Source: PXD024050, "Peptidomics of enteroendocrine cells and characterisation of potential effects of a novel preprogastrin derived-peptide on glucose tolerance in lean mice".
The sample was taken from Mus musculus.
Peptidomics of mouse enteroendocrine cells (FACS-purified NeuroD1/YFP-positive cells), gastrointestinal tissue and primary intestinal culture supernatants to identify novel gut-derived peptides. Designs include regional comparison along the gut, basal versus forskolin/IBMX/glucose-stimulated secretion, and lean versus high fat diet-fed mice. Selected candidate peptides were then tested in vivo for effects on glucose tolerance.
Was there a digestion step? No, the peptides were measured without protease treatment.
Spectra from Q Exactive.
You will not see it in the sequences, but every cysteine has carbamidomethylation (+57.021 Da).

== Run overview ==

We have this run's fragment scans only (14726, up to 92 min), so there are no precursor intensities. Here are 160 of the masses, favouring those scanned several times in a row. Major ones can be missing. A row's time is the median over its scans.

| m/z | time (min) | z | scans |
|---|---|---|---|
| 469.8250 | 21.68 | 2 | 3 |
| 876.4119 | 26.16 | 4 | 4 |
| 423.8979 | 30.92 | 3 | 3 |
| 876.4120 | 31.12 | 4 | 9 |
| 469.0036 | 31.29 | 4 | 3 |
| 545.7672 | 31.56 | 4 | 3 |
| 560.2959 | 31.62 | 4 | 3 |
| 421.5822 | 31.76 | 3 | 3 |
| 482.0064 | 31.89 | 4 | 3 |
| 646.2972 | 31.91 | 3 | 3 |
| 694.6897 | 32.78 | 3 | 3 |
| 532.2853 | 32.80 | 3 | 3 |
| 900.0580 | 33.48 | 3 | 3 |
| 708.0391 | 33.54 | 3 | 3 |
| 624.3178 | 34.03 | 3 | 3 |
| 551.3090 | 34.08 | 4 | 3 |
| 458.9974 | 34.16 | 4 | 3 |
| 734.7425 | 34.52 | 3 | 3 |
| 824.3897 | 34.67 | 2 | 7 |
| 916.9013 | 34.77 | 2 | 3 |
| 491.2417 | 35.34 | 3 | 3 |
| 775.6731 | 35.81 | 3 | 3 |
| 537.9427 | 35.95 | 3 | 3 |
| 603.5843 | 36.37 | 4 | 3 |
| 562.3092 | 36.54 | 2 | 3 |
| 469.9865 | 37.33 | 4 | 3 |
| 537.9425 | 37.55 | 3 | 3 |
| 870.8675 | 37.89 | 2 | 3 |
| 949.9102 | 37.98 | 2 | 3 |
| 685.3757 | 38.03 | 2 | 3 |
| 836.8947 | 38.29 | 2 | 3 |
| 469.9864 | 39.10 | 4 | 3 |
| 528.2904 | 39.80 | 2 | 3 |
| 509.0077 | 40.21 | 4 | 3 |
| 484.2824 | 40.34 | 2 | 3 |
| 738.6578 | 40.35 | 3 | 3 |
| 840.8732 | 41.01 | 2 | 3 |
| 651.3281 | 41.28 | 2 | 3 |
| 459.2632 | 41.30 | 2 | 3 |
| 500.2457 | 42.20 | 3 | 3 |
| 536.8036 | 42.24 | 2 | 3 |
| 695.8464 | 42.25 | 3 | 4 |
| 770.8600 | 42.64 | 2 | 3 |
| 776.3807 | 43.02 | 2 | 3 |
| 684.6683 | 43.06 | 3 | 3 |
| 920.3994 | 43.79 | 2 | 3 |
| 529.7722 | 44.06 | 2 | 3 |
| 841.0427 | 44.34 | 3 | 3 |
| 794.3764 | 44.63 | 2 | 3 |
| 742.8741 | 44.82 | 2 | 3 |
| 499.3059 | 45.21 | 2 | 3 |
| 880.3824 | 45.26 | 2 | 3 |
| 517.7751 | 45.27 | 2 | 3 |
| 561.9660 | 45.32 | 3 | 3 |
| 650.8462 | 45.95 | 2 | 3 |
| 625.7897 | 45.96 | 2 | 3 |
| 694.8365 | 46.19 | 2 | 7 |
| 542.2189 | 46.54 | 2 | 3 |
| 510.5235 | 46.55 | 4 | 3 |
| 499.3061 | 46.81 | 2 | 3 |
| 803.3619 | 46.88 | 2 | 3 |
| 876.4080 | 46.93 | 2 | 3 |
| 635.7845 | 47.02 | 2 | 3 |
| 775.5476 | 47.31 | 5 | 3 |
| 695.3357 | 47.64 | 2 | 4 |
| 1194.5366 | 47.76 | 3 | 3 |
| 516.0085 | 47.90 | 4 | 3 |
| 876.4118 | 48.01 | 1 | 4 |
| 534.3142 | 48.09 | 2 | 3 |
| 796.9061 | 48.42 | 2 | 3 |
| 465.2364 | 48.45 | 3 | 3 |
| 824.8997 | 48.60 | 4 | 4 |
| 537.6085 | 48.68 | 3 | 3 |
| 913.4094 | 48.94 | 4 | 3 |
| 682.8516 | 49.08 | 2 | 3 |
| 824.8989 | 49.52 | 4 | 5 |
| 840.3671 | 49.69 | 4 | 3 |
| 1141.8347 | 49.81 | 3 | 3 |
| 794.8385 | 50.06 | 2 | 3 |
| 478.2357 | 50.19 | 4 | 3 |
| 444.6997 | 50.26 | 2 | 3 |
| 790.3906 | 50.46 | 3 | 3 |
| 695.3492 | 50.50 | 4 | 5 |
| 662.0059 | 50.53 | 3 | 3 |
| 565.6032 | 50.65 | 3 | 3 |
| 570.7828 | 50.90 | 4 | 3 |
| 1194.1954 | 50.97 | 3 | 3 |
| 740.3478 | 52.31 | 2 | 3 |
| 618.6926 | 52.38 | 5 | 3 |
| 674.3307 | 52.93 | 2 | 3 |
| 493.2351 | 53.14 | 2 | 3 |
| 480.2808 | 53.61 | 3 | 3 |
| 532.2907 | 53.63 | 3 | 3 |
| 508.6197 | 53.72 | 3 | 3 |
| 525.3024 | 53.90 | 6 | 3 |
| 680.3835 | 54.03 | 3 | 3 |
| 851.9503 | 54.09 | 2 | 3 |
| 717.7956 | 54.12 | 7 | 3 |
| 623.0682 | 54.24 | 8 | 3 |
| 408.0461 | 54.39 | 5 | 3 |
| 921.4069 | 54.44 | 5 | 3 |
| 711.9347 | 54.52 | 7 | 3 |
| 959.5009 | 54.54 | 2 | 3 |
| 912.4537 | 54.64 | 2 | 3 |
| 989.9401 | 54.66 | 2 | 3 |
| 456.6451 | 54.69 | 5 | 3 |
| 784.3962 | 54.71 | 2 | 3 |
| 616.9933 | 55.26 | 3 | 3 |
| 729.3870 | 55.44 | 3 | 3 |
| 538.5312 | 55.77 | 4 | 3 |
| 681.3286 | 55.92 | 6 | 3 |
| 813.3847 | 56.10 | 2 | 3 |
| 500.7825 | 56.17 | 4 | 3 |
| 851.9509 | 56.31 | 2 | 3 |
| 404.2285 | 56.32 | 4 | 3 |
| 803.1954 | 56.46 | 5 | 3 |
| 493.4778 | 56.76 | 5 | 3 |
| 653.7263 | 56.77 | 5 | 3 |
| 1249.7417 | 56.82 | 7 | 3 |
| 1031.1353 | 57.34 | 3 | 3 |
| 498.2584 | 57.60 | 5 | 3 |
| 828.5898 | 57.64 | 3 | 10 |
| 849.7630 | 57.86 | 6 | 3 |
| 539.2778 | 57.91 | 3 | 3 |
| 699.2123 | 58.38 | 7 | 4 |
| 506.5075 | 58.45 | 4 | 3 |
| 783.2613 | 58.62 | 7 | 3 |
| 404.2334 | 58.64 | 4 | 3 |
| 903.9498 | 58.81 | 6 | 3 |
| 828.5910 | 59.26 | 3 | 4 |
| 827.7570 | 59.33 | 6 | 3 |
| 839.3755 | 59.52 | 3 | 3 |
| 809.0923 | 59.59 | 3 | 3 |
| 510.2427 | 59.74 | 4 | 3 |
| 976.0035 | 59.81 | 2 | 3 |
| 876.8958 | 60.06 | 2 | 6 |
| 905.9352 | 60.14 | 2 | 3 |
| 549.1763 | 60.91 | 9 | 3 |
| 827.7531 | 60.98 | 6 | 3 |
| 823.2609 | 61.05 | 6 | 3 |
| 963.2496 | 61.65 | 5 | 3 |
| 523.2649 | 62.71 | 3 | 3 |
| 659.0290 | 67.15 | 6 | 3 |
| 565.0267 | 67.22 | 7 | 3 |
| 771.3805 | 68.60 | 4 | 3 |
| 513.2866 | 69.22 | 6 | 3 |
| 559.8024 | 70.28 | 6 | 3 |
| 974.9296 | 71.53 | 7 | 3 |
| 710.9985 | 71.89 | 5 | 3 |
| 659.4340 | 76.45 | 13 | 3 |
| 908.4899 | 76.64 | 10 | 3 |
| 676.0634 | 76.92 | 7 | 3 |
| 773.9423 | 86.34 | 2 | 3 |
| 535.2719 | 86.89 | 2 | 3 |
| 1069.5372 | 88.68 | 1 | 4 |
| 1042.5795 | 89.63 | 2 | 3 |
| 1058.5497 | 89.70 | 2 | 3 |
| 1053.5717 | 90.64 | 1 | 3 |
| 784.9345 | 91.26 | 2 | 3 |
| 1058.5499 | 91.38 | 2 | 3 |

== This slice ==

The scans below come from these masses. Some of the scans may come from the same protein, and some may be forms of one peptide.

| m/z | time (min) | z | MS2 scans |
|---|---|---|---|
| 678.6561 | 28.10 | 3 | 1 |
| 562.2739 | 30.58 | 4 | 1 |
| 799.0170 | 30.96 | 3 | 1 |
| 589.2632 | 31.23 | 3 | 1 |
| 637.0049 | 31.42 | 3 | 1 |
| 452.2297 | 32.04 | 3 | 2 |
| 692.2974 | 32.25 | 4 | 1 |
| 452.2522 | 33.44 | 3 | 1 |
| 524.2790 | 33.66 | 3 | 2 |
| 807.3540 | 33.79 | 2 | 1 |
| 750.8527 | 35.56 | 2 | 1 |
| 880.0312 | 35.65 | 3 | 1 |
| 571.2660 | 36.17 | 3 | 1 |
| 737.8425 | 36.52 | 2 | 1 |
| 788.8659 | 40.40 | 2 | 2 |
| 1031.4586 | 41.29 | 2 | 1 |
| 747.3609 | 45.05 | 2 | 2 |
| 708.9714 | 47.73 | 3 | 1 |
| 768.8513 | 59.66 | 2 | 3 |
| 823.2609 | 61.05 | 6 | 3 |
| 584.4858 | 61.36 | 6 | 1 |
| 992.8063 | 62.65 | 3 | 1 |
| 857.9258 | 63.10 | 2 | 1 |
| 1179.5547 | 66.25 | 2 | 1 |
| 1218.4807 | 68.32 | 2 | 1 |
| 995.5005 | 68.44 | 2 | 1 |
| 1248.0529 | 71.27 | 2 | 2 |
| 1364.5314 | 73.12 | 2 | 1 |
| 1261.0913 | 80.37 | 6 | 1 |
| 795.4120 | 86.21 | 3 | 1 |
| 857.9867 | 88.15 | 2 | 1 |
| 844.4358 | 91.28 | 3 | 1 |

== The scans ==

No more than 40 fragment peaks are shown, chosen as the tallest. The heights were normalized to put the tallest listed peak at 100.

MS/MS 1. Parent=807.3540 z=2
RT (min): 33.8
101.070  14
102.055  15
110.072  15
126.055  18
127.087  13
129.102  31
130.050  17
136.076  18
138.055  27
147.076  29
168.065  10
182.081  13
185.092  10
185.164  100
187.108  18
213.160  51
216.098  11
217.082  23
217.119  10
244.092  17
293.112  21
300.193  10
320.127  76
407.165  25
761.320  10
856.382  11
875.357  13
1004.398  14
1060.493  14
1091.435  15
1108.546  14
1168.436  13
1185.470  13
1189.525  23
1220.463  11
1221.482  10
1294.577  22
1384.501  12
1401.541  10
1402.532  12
Identified fragments:
- 182.08: y1
- 1185.47: y10
- 1401.54: y12
- 213.16: b2
- 300.19: b3
- 1060.49: b10
- 1189.53: b11
- 293.11: y2-H2O
- 1168.44: y10-NH3
- 1384.50: y12-NH3
- 185.16: a2
- 102.06: E immonium
- 110.07: H immonium
- 136.08: Y immonium
Matches:
* LVSEPNHGPEENEY 90%

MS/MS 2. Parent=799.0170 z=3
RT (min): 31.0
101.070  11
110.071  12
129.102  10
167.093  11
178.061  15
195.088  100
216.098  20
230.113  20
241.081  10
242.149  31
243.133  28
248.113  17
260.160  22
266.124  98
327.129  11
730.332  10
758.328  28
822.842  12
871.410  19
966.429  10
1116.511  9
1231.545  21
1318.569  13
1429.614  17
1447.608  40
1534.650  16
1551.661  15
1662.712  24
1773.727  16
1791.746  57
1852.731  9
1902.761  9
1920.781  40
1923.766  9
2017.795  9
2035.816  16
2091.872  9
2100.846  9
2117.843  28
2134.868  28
Identified fragments:
- 260.16: y2
- 195.09: b2
- 266.12: b3
- 758.33: b9
- 871.41: b10
- 1116.51: b13
- 1231.55: b14
- 1318.57: b15
- 1447.61: b16
- 1534.65: b17
- 1662.71: b18
- 1791.75: b19
- 1920.78: b20
- 242.15: y2-H2O
- 243.13: y2-NH3
- 248.11: b3-H2O
- 1429.61: b16-H2O
- 822.84: b18-H2O^2
- 1773.73: b19-H2O
- 1902.76: b20-H2O
- 2017.80: b21-NH3
- 2117.84: b22-H2O
- 167.09: a2
- 730.33: a9
- 216.10: internal-SQ
- 230.11: internal-TQ
- 101.07: Q immonium
- 110.07: H immonium
Matches:
* GHAPGSGGHLSSADSESQEENTQL 99%

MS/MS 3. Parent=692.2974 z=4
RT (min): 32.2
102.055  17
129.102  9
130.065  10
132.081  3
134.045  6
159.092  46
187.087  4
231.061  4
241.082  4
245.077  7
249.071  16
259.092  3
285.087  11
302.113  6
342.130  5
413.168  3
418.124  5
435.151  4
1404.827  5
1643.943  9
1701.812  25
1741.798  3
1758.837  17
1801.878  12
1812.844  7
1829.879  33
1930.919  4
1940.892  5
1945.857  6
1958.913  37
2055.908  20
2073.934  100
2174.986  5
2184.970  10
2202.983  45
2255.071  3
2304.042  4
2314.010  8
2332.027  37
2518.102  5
Identified fragments:
- 134.05: y1
- 249.07: y2
- 435.15: y3
- 1701.81: b15
- 1758.84: b16
- 1829.88: b17
- 1958.91: b18
- 2073.93: b19
- 2202.98: b20
- 2332.03: b21
- 2518.10: b22
- 231.06: y2-H2O
- 1741.80: b16-NH3
- 1812.84: b17-NH3
- 1940.89: b18-H2O
- 2184.97: b20-H2O
- 2314.01: b21-H2O
- 1801.88: a17
- 1930.92: a18
- 2174.99: a20
- 2304.04: a21
- 241.08: internal-EE-H2O
- 245.08: internal-ED
- 259.09: internal-EE
- 302.11: internal-WD
- 102.06: E immonium
- 159.09: W immonium
Matches:
* KSSERNTAEIREQGDGAEDEEWDD 90%

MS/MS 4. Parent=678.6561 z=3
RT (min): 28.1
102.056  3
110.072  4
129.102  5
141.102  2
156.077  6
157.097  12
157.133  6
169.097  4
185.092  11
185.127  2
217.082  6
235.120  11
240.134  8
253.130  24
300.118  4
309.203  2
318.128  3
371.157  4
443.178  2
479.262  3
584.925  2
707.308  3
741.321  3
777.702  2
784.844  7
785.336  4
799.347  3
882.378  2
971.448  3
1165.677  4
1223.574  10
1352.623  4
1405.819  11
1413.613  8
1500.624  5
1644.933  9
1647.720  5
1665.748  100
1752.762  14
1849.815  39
Identified fragments:
- 156.08: y1
- 253.13: y2
- 1223.57: y12
- 1352.62: y13
- 741.32: y14^2
- 784.84: y15^2
- 1665.75: y16
- 1752.76: y17
- 584.93: y17^3
- 1849.82: y18
- 185.13: b2
- 235.12: y2-H2O
- 1647.72: y16-H2O
- 157.13: a2
- 141.10: internal-AP-CO
- 157.10: internal-PS-CO
- 169.10: internal-AP
- 185.09: internal-PS
- 217.08: internal-SE
- 443.18: internal-PSEE
- 102.06: E immonium
- 110.07: H immonium
Matches:
* LAPSPSEEPRQASGSSAEPH 90%

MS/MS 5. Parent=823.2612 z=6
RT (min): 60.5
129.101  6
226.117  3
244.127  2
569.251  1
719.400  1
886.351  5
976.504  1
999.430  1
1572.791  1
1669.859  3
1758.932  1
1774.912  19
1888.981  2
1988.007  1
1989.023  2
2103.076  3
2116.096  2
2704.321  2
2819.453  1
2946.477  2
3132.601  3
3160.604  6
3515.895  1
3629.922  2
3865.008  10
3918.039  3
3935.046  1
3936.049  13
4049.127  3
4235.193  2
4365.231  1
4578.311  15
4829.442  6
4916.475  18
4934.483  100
Identified fragments: none made
Matches: unknown

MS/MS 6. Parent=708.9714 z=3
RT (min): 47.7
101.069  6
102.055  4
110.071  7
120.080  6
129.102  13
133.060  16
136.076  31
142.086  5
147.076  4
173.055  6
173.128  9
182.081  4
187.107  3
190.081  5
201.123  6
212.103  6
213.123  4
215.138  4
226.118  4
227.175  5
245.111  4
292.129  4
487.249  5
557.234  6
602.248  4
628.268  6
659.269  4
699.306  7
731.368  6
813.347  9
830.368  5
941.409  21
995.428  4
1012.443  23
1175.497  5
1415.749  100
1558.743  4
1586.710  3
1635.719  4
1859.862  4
Identified fragments:
- 133.06: y1
- 190.08: y2
- 602.25: y7
- 659.27: y8
- 142.09: b1
- 557.23: b4
- 628.27: b5
- 699.31: b6
- 813.35: b7
- 941.41: b8
- 1012.44: b9
- 1175.50: b10
- 173.06: y2-NH3
- 995.43: b9-NH3
- 212.10: internal-PN
- 292.13: internal-YQ
- 101.07: Q immonium
- 110.07: H immonium
- 136.08: Y immonium
Matches:
* (ac)-VDYHAANQAYQYGPNSGGGN 99%

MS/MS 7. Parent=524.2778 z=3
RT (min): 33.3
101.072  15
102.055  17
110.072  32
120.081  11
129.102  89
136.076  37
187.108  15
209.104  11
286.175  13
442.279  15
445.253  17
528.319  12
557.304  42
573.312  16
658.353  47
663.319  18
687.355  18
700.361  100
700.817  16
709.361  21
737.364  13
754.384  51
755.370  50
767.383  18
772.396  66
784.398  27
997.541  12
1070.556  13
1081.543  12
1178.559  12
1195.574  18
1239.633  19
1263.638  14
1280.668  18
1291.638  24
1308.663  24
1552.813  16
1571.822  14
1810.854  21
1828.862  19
Identified fragments:
- 286.18: y3
- 442.28: y4
- 557.30: y5
- 658.35: y6
- 772.40: y7
- 528.32: b5
- 700.36: b7
- 754.38: y7-H2O
- 755.37: y7-NH3
- 120.08: b2-H2O^2
- 101.07: Q immonium
Matches:
* KQATVGDVNTDRPGL 99%

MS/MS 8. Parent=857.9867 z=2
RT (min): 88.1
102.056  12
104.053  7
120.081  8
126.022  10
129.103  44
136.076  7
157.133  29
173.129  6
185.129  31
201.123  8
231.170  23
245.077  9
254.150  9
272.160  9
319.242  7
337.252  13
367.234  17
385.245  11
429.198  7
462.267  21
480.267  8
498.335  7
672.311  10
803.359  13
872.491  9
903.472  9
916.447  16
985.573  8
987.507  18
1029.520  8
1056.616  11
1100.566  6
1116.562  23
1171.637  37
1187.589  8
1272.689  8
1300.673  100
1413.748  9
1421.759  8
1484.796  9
Identified fragments:
- 231.17: y2
- 185.13: b2
- 272.16: b3
- 385.25: b4
- 872.49: b8
- 985.57: b9
- 1056.62: b10
- 1171.64: b11
- 1300.67: b12
- 1484.80: b14
- 254.15: b3-H2O
- 367.23: b4-H2O
- 157.13: a2
- 1272.69: a12
- 173.13: internal-IS-CO
- 201.12: internal-IS
- 245.08: internal-DE
- 429.20: internal-LADE
- 102.06: E immonium
- 104.05: M immonium
Matches:
* AISILMKDLADELALV 99%

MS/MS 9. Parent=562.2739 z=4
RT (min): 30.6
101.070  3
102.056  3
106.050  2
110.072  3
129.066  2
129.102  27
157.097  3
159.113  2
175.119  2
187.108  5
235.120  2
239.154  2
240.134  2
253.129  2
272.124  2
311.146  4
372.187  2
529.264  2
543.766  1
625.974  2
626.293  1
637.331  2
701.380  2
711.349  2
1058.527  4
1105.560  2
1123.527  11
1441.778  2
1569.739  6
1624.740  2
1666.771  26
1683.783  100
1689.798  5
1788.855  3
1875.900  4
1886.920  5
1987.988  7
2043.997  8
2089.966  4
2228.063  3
Identified fragments:
- 253.13: y2
- 637.33: y6
- 1689.80: y15
- 1788.86: y16
- 1875.90: y17
- 625.97: y17^3
- 2089.97: y19
- 157.10: b2
- 272.12: b3
- 235.12: y2-H2O
- 129.10: a2
- 372.19: internal-VGSQ
- 101.07: Q immonium
- 102.06: E immonium
- 110.07: H immonium
Matches:
* GVDVSVGSQHEDRKDSPISPH 90%

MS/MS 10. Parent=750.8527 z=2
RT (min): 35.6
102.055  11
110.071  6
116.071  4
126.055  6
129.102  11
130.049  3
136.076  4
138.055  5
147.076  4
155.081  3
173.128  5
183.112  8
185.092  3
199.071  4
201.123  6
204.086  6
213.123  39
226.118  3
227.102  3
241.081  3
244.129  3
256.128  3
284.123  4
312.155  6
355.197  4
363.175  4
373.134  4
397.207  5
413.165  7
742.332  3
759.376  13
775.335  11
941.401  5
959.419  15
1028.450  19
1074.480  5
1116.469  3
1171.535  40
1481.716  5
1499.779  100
Identified fragments:
- 116.07: y1
- 213.12: y2
- 397.21: y4
- 759.38: y7
- 1074.48: y10
- 1171.54: y11
- 201.12: b2
- 183.11: b2-H2O
- 312.16: b3-H2O
- 173.13: a2
- 284.12: internal-EPG
- 363.18: internal-PQH
- 413.17: internal-EPGE
- 102.06: E immonium
- 110.07: H immonium
Matches:
* LSEPGEEPQHPSPP 99%

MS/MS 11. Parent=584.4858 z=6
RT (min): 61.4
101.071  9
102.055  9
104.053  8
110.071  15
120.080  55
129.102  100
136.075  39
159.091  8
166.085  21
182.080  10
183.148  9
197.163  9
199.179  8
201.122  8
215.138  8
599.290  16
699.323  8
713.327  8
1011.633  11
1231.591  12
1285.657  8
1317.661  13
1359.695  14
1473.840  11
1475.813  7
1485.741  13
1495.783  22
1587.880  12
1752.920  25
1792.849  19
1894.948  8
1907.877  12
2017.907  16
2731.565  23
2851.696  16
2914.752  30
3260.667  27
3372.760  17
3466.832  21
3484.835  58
Identified fragments: none made
Matches: unassigned

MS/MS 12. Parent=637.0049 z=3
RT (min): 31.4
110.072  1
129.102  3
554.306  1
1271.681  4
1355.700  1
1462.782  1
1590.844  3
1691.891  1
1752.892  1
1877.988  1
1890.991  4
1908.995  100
Identified fragments:
- 554.31: y5
- 1355.70: b14
- 1462.78: y14-NH3
- 1590.84: y16-NH3
- 1691.89: y17-NH3
- 1909.00: precursor
Matches:
* (ac)-ASTGASRSLAASPRPPQGR 60%

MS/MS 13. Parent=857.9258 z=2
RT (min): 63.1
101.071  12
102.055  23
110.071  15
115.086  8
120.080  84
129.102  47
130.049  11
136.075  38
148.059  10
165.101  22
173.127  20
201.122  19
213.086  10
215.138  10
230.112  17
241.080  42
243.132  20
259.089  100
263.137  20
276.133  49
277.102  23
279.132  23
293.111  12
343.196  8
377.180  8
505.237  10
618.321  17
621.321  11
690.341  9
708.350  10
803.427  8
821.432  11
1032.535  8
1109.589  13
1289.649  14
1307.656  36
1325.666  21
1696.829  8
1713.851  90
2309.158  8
Identified fragments:
- 148.06: y1
- 277.10: y2
- 276.13: b2
- 377.18: b3
- 505.24: b4
- 618.32: b5
- 1109.59: b9
- 1325.67: b11
- 130.05: y1-H2O
- 259.09: y2-H2O
- 1307.66: b11-H2O
- 173.13: internal-SL-CO
- 201.12: internal-SL
- 215.14: internal-IE-CO
- 230.11: internal-QT
- 243.13: internal-IE
- 293.11: internal-YE
- 343.20: internal-TQI
- 101.07: Q immonium
- 102.06: E immonium
- 120.08: F immonium
- 136.08: Y immonium
Matches:
* FQTQIKSLYESIEE 90%

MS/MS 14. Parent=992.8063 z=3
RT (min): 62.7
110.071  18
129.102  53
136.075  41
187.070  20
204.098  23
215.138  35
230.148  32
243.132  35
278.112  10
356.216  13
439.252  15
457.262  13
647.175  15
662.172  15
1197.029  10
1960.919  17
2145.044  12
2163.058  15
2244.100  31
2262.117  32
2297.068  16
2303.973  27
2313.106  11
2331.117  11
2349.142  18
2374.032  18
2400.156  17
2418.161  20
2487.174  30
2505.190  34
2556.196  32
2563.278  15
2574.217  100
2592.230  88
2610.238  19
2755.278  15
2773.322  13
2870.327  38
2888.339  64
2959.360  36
Identified fragments: none made
Matches: no reliable match

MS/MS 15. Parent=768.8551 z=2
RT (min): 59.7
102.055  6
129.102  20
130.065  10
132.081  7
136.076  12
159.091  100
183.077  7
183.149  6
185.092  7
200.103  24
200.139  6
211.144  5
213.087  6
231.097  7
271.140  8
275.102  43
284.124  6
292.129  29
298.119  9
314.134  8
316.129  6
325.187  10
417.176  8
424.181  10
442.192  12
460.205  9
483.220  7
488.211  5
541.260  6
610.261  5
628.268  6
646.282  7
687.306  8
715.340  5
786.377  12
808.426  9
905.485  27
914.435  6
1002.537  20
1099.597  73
Identified fragments:
- 292.13: y2
- 200.10: b2
- 271.14: b3
- 687.31: b6
- 786.38: b7
- 914.44: b9
- 183.08: b2-NH3
- 483.22: b5-H2O
- 417.18: internal-TEW
- 488.21: internal-ATEW
- 102.06: E immonium
- 159.09: W immonium
Matches:
* AQATEWVGATTEWS 90%

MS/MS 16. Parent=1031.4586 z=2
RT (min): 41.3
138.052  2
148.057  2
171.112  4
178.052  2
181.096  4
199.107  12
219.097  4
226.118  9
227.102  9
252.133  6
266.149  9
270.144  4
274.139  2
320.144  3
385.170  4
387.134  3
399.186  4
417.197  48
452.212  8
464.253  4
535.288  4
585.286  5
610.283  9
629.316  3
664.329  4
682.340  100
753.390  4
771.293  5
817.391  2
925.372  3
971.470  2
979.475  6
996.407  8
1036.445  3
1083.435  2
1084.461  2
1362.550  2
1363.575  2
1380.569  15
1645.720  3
Identified fragments:
- 219.10: y2
- 320.14: y3
- 417.20: y4
- 585.29: y6
- 682.34: y7
- 979.48: y10
- 385.17: b4
- 610.28: b6
- 996.41: b9
- 1083.44: b10
- 1380.57: b13
- 1645.72: b16
- 399.19: y4-H2O
- 664.33: y7-H2O
- 1362.55: b13-H2O
- 171.11: internal-PT-CO
- 181.10: internal-PT-H2O
- 199.11: internal-PT
- 226.12: internal-PQ
- 227.10: internal-PE
- 252.13: internal-APT-H2O
- 266.15: internal-APP
- 270.14: internal-APT
- 387.13: internal-PEC
- 452.21: internal-PEPQ
- 464.25: internal-PPAPT
- 535.29: internal-PPAPTA
Matches:
* ASPEPQPECSPEAPPAPTAE 99%

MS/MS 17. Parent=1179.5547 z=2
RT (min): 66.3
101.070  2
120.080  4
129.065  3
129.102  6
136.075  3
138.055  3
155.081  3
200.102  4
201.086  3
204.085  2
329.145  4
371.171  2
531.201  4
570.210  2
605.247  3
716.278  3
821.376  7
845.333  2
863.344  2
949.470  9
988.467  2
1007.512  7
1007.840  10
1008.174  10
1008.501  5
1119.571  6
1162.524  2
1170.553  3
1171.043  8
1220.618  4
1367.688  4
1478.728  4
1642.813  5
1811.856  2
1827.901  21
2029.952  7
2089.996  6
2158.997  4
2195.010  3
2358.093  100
Identified fragments:
- 821.38: y6
- 949.47: y7
- 1119.57: y9
- 1220.62: y10
- 1367.69: y11
- 1642.81: y13
- 1827.90: y15
- 2029.95: y17
- 2159.00: y18
- 129.07: b2
- 200.10: b3
- 329.15: b4
- 531.20: b6
- 716.28: b8
- 863.34: b9
- 988.47: b18^2
- 2090.00: b19
- 1478.73: y12-NH3
- 570.21: b7-H2O
- 845.33: b9-H2O
- 1811.86: b17-NH3
- 101.07: a2
- 1170.55: precursor-H2O^2
- 1171.04: precursor-NH3^2
- 2358.09: precursor
- 201.09: internal-AE
- 120.08: F immonium
- 136.08: Y immonium
Matches:
* AGAESDGQFQFTGIKKYFNSY 99%

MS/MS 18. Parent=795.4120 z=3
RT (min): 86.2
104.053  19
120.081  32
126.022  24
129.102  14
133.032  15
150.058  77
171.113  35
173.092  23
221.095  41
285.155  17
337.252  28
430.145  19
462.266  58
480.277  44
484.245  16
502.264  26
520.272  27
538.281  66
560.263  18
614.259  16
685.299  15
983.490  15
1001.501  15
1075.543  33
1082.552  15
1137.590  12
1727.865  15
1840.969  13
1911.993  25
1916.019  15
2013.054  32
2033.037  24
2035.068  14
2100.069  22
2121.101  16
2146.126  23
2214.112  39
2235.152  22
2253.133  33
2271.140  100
Identified fragments:
- 150.06: y1
- 221.10: y2
- 1727.87: y14
- 1840.97: y15
- 1911.99: y16
- 2013.05: y17
- 2100.07: y18
- 2214.11: y19
- 2271.14: y20
- 171.11: b2
- 285.16: b3
- 1916.02: b17
- 2235.15: b20
- 2253.13: y20-H2O
- 2146.13: b19-H2O
- 173.09: internal-TA
- 104.05: M immonium
- 120.08: F immonium
Matches:
* IGNSTAIQELFKRISEQFTAM 99%

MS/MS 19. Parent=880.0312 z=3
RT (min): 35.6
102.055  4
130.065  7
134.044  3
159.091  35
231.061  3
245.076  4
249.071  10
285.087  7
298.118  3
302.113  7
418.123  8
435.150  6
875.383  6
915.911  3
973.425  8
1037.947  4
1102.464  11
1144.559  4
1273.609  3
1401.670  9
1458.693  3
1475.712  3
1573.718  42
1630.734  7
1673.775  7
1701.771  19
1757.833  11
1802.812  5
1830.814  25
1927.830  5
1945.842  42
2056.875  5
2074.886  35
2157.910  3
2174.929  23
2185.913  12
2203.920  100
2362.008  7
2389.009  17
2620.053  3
Compared with scan 3, the neutral mass is about 128.09 Da lighter. Shared peaks include scan 3's y1, y2 and y3. Moved by the same mass: scan 3's b15 to 1573.72 (b14 here), b16 to 1630.73 (b15 here), b17 to 1701.77 (b16 here), b18 to 1830.81 (b17 here), b19 to 1945.84 (b18 here).
Identified fragments:
- 134.04: y1
- 249.07: y2
- 435.15: y3
- 875.38: b8
- 1144.56: b10
- 1273.61: b11
- 1401.67: b12
- 1458.69: b13
- 1573.72: b14
- 1630.73: b15
- 1701.77: b16
- 1830.81: b17
- 915.91: b17^2
- 1945.84: b18
- 973.43: b18^2
- 2074.89: b19
- 1037.95: b19^2
- 2203.92: b20
- 1102.46: b20^2
- 231.06: y2-H2O
- 1927.83: b18-H2O
- 2056.88: b19-H2O
- 2185.91: b20-H2O
- 1673.78: a16
- 1802.81: a17
- 245.08: internal-ED
- 302.11: internal-WD
- 102.06: E immonium
- 159.09: W immonium
Matches:
* SSERNTAEIREQGDGAEDEEWDD 99%

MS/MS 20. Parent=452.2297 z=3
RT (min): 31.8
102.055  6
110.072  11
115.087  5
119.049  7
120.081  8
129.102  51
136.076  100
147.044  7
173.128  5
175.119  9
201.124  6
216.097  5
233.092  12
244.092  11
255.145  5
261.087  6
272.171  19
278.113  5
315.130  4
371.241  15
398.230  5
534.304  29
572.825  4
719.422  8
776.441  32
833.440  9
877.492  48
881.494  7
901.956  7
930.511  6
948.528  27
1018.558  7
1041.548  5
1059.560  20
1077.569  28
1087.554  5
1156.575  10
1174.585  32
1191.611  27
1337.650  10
Identified fragments:
- 175.12: y1
- 272.17: y2
- 371.24: y3
- 534.30: y4
- 719.42: y6
- 776.44: y7
- 877.49: y8
- 948.53: y9
- 1077.57: y10
- 1191.61: y11
- 278.11: b2
- 255.15: y2-NH3
- 930.51: y9-H2O
- 1059.56: y10-H2O
- 1174.59: y11-NH3
- 261.09: b2-NH3
- 216.10: internal-TGG
- 244.09: internal-NE
- 315.13: internal-NEA
- 102.06: E immonium
- 136.08: Y immonium
Matches:
* YNEATGGKYVPR 99%

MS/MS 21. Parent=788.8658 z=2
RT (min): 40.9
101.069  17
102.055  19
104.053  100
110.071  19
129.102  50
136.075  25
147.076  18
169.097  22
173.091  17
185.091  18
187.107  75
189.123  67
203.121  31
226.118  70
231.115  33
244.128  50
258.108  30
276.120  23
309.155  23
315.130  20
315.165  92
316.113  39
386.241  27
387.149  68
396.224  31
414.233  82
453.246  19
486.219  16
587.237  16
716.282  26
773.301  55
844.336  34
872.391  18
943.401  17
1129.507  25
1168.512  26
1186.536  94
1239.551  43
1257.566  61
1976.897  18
Identified fragments:
- 189.12: y2
- 173.09: b2
- 244.13: b3
- 315.17: b4
- 414.23: b5
- 1129.51: b13
- 1186.54: b14
- 1257.57: b15
- 226.12: b3-H2O
- 396.22: b5-H2O
- 453.25: b6-H2O
- 1168.51: b14-H2O
- 1239.55: b15-H2O
- 386.24: a5
- 203.12: internal-MV-CO
- 231.12: internal-MV
- 258.11: internal-EQ
- 315.13: internal-GEQ
- 387.15: internal-EQE
- 101.07: Q immonium
- 102.06: E immonium
- 104.05: M immonium
Matches:
* ATAAVGGSAGEQEGAMVA 90%

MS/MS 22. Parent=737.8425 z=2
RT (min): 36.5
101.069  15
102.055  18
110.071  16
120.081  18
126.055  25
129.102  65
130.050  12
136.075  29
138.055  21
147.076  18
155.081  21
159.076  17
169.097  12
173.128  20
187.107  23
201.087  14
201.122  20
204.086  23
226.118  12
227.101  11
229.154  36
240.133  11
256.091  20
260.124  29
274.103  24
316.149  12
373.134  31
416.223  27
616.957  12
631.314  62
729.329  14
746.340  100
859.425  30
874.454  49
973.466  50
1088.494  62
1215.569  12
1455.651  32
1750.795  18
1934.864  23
Identified fragments:
- 260.12: y3
- 416.22: y4
- 631.31: y6
- 746.34: y7
- 859.43: y8
- 973.47: y9
- 1088.49: y10
- 274.10: b3
- 256.09: b3-H2O
- 159.08: a2
- 155.08: internal-PG
- 173.13: internal-SL-CO
- 201.12: internal-SL
- 316.15: internal-SLD
- 102.06: E immonium
Matches:
* GESLDNLDSQRPGS 99%

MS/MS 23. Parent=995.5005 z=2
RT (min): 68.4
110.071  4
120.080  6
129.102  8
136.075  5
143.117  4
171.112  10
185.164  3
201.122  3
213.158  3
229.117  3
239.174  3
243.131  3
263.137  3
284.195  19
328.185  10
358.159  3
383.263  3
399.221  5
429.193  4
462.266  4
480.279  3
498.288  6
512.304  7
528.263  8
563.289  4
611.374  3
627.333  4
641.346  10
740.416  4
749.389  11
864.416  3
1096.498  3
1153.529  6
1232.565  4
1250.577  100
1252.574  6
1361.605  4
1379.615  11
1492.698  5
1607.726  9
Identified fragments:
- 263.14: y2
- 563.29: y5
- 749.39: y7
- 864.42: y8
- 1096.50: y10
- 1153.53: y11
- 1250.58: y12
- 1379.62: y13
- 1492.70: y14
- 1607.73: y15
- 171.11: b2
- 284.20: b3
- 383.26: b4
- 498.29: b5
- 611.37: b6
- 740.42: b7
- 1232.57: y12-H2O
- 1361.61: y13-H2O
- 480.28: b5-H2O
- 143.12: a2
- 185.16: internal-VL-CO
- 201.12: internal-DL-CO
- 213.16: internal-VL
- 229.12: internal-DL
- 243.13: internal-LE
- 328.19: internal-LVD
- 358.16: internal-DLE
- 120.08: F immonium
Matches:
* AVLVDLEPGTMDSVRSGPF 99%

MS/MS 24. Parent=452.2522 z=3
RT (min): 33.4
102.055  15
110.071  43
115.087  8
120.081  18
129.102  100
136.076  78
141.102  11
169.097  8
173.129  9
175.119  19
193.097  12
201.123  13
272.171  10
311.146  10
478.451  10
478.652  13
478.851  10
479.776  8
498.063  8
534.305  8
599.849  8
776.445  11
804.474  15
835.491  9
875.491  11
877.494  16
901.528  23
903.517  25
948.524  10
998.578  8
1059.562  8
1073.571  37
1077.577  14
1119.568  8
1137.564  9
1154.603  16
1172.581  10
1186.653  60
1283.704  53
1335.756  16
Identified fragments:
- 175.12: y1
- 479.78: y8^2
- 1073.57: y9
- 1186.65: y10
- 1283.70: y11
- 169.10: b2
- 141.10: a2
- 102.06: E immonium
Matches:
* APIDRVGQTIER 90%

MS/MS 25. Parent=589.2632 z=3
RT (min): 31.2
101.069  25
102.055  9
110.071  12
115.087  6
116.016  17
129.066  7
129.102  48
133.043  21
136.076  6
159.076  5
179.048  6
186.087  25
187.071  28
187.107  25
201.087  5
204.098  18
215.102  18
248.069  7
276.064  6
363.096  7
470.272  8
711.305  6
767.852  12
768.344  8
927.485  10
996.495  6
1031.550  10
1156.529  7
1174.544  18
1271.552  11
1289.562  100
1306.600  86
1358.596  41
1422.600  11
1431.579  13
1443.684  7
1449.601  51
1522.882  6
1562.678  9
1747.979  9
Identified fragments:
- 204.10: y2
- 215.10: b2
- 470.27: b4
- 927.49: b8
- 1174.54: b10
- 1289.56: b11
- 1449.60: b12
- 1562.68: b13
- 186.09: y2-H2O
- 187.07: y2-NH3
- 996.50: b9-H2O
- 1156.53: b10-H2O
- 1271.55: b11-H2O
- 1431.58: b12-H2O
- 187.11: a2
- 201.09: internal-EA
- 248.07: internal-SC
- 276.06: internal-CD
- 363.10: internal-SCD
- 101.07: Q immonium
- 102.06: E immonium
- 133.04: C(cam) immonium
Matches:
* DVVRKEAESCDCLQG 90%

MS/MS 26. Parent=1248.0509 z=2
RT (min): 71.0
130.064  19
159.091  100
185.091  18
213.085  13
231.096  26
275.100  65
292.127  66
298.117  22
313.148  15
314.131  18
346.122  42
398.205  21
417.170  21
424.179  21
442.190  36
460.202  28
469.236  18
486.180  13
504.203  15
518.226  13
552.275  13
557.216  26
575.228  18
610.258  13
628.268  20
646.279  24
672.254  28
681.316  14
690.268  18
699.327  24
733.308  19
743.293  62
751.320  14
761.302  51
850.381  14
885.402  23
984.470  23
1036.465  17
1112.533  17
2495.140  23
Identified fragments:
- 292.13: y2
- 751.32: y7
- 850.38: y8
- 1036.47: y9
- 231.10: b2
- 346.12: b3
- 690.27: b6
- 761.30: b7
- 504.20: y4-H2O
- 733.31: y7-H2O
- 213.09: b2-H2O
- 672.25: b6-H2O
- 743.29: b7-H2O
- 469.24: internal-PTAQA
- 159.09: W immonium
Matches:
* TEDWSAAPTAQATEWVGATTEWS 90%

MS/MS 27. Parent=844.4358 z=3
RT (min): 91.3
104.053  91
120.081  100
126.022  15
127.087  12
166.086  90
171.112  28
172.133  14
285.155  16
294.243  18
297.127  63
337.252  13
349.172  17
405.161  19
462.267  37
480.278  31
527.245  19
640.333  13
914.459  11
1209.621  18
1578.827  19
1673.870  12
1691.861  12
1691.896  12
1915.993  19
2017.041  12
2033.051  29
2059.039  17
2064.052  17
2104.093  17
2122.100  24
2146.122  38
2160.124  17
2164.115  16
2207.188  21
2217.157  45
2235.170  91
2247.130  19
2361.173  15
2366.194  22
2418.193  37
Against scan 18, this peptide measures about 147.07 Da heavier. Recurring here: scan 18's b2, b3, b17 and b20. Shifted by that mass: that scan's y1 to 297.13 (y2 here), y16 to 2059.04 (y17 here), y17 to 2160.12 (y18 here), y18 to 2247.13 (y19 here), y19 to 2361.17 (y20 here).
Identified fragments:
- 166.09: y1
- 297.13: y2
- 2059.04: y17
- 2160.12: y18
- 2247.13: y19
- 2361.17: y20
- 2418.19: y21
- 1209.62: y21^2
- 171.11: b2
- 285.16: b3
- 914.46: b9
- 1915.99: b17
- 2164.12: b19
- 2235.17: b20
- 2366.19: b21
- 527.25: b6-NH3
- 640.33: b7-NH3
- 2146.12: b19-H2O
- 2217.16: b20-H2O
- 2207.19: a20
- 104.05: M immonium
- 120.08: F immonium
Matches:
* IGNSTAIQELFKRISEQFTAMF 90%

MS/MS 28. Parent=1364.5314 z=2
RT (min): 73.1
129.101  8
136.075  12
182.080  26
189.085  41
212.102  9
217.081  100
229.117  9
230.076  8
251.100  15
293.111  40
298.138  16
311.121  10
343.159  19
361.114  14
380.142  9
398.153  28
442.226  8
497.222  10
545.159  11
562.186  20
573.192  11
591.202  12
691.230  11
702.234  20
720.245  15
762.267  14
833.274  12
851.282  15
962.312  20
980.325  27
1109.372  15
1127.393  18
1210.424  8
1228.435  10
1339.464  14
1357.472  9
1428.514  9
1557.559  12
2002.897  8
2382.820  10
Identified fragments:
- 182.08: y1
- 311.12: y2
- 398.15: y3
- 497.22: y4
- 591.20: b6
- 720.25: b7
- 851.28: b8
- 980.33: b9
- 1127.39: b10
- 1228.44: b11
- 1357.47: b12
- 1428.51: b13
- 1557.56: b14
- 293.11: y2-H2O
- 380.14: y3-H2O
- 573.19: b6-H2O
- 702.23: b7-H2O
- 833.27: b8-H2O
- 962.31: b9-H2O
- 1109.37: b10-H2O
- 1210.42: b11-H2O
- 1339.46: b12-H2O
- 189.09: internal-ES-CO
- 217.08: internal-ES
- 229.12: internal-DL
- 230.08: internal-ND
- 343.16: internal-NDL
- 361.11: internal-MND
- 442.23: internal-NDLV
- 136.08: Y immonium
Matches:
* TGEGMDEMEFTEAESNMNDLVSEY 99%

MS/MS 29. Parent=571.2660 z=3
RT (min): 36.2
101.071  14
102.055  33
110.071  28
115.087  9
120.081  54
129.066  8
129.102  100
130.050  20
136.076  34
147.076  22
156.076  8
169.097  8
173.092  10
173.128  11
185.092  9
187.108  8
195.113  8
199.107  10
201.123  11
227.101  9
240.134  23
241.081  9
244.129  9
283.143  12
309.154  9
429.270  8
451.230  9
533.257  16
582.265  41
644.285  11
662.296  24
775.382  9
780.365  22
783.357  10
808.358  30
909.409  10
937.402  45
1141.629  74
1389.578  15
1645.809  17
Identified fragments:
- 147.08: y1
- 533.26: y4
- 662.30: y5
- 775.38: y6
- 582.27: b4
- 808.36: b6
- 937.40: b7
- 783.36: b12^2
- 129.07: y1-H2O
- 130.05: y1-NH3
- 644.29: y5-H2O
- 283.14: a2
- 780.37: a6
- 909.41: a7
- 199.11: internal-PE-CO
- 227.10: internal-PE
- 101.07: Q immonium
- 102.06: E immonium
- 120.08: F immonium
- 136.08: Y immonium
Matches:
* FYRDPEEIEKEEQ 99%

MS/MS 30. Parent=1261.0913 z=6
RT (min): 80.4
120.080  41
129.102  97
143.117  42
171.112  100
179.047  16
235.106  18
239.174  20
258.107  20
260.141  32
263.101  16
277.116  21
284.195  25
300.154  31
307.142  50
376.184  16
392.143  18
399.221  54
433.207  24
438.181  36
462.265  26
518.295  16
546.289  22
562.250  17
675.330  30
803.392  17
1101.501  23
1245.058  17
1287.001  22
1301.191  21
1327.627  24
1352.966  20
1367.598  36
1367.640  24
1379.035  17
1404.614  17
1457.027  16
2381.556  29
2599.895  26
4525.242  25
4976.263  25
Identified fragments: none made
Matches: unidentified

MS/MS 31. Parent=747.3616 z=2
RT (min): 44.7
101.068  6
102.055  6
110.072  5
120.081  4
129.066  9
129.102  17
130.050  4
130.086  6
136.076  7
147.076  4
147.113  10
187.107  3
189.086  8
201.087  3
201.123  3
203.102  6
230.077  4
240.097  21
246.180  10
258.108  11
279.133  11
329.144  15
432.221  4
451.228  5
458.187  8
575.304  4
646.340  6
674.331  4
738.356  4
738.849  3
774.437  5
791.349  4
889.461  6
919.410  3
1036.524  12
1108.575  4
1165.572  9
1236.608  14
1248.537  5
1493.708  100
Identified fragments:
- 147.11: y1
- 246.18: y2
- 575.30: y5
- 646.34: y6
- 774.44: y7
- 889.46: y8
- 1036.52: y9
- 1165.57: y10
- 1236.61: y11
- 130.05: b1
- 258.11: b2
- 329.14: b3
- 458.19: b4
- 919.41: b8
- 1248.54: b11
- 129.10: y1-H2O
- 130.09: y1-NH3
- 240.10: b2-H2O
- 102.06: a1
- 738.36: precursor-H2O^2
- 738.85: precursor-NH3^2
- 1493.71: precursor
- 201.09: internal-AE
- 120.08: F immonium
Matches:
* (ac)-SQAEFDKAAEEVK 99%

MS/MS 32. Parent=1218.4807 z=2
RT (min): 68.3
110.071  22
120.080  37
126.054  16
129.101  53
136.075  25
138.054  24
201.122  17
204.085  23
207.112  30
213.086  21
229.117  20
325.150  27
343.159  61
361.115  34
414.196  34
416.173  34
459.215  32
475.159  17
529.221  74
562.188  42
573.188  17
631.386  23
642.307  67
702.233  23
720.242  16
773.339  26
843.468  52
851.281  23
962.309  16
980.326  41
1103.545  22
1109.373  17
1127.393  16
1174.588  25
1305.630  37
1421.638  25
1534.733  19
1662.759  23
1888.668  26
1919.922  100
Against scan 28, this peptide measures about 292.10 Da lighter. The peaks in common include scan 28's b7, b8, b9 and b10.
Identified fragments:
- 720.24: b7
- 851.28: b8
- 980.33: b9
- 1127.39: b10
- 573.19: b6-H2O
- 702.23: b7-H2O
- 962.31: b9-H2O
- 1109.37: b10-H2O
- 120.08: F immonium
Matches:
* TGEGMDEMEFTEAESNMNDLVS 60%

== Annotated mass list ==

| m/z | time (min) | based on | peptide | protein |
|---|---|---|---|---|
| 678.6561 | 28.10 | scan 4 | LAPSPSEEPRQASGSSAEPH | Lmo7 |
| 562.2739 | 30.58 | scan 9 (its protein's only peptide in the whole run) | GVDVSVGSQHEDRKDSPISPH | Lrba (rests on one peptide) |
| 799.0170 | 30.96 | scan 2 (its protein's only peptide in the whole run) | GHAPGSGGHLSSADSESQEENTQL | Plcb3 (rests on one peptide) |
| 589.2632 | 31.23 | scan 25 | DVVRKEAESCDCLQG | Tubb4b (or a close relative) |
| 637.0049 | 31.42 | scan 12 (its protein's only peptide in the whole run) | (ac)-ASTGASRSLAASPRPPQGR (uncertain) | Dpm1, if the peptide is right (rests on one peptide) |
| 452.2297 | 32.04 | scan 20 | YNEATGGKYVPR | Tubb4b (or a close relative) |
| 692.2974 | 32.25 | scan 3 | KSSERNTAEIREQGDGAEDEEWDD | Arpin |
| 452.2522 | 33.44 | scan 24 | APIDRVGQTIER | Hnrnpm |
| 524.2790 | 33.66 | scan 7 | KQATVGDVNTDRPGL | Dbi |
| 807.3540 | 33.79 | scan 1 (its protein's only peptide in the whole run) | LVSEPNHGPEENEY | Mavs (rests on one peptide) |
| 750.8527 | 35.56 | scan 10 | LSEPGEEPQHPSPP | Ppp1r1b |
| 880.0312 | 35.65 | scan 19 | SSERNTAEIREQGDGAEDEEWDD | Arpin |
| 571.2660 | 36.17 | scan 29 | FYRDPEEIEKEEQ | Rpsa |
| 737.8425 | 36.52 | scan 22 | GESLDNLDSQRPGS | Lmo7 |
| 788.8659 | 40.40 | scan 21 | ATAAVGGSAGEQEGAMVA | Hnrnpd |
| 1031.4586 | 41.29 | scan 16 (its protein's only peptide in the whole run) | ASPEPQPECSPEAPPAPTAE | Marcks (rests on one peptide) |
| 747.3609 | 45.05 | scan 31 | (ac)-SQAEFDKAAEEVK | Dbi |
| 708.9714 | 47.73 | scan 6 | (ac)-VDYHAANQAYQYGPNSGGGN | Actn4 |
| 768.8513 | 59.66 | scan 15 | AQATEWVGATTEWS | Rpsa |
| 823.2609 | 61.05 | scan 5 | unknown | - |
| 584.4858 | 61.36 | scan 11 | unknown | - |
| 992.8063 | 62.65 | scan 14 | unknown | - |
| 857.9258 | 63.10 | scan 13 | FQTQIKSLYESIEE | Acsl5 |
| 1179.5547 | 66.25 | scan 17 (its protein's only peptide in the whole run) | AGAESDGQFQFTGIKKYFNSY | Atp5mk (rests on one peptide) |
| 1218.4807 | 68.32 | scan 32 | TGEGMDEMEFTEAESNMNDLVS (uncertain) | Tubb4b (or a close relative), if the peptide is right |
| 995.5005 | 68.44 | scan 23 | AVLVDLEPGTMDSVRSGPF | Tubb4b (or a close relative) |
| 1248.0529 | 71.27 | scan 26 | TEDWSAAPTAQATEWVGATTEWS | Rpsa |
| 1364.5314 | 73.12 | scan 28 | TGEGMDEMEFTEAESNMNDLVSEY | Tubb4b (or a close relative) |
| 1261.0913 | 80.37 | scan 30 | unknown | - |
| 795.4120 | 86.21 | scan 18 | IGNSTAIQELFKRISEQFTAM | Tubb4b (or a close relative) |
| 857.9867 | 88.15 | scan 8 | AISILMKDLADELALV | Ldha |
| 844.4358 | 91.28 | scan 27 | IGNSTAIQELFKRISEQFTAMF | Tubb4b (or a close relative) |

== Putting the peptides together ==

- Scans 3 and 19: 2 peptides of Arpin (Arpin, Q9D0A3). These scans cover residues 203-226 of its 226 residues.
- Scans 4 and 22: 2 peptides of LIM domain only 7 (Lmo7, A0AAQ4VMW3). These scans cover residues 819-838 and 1545-1558 of its 1713 residues.
- Scans 7 and 31: 2 peptides of Acyl-CoA-binding protein (Dbi, P31786). These scans cover residues 2-14 and 33-47 of its 87 residues.
- Scans 15, 26 and 29: 3 peptides of Small ribosomal subunit protein uS2 (Rpsa, P14206). These scans cover residues 203-215 and 273-295 of its 295 residues.
- Scans 18, 20, 23, 25, 27 and 28: 6 peptides of Tubulin beta-4B chain (Tubb4b, P68372). These scans cover residues 51-81, 118-132, 368-389 and 399-422 of its 445 residues. Each could also come from a close relative. Scan 32 may belong here too.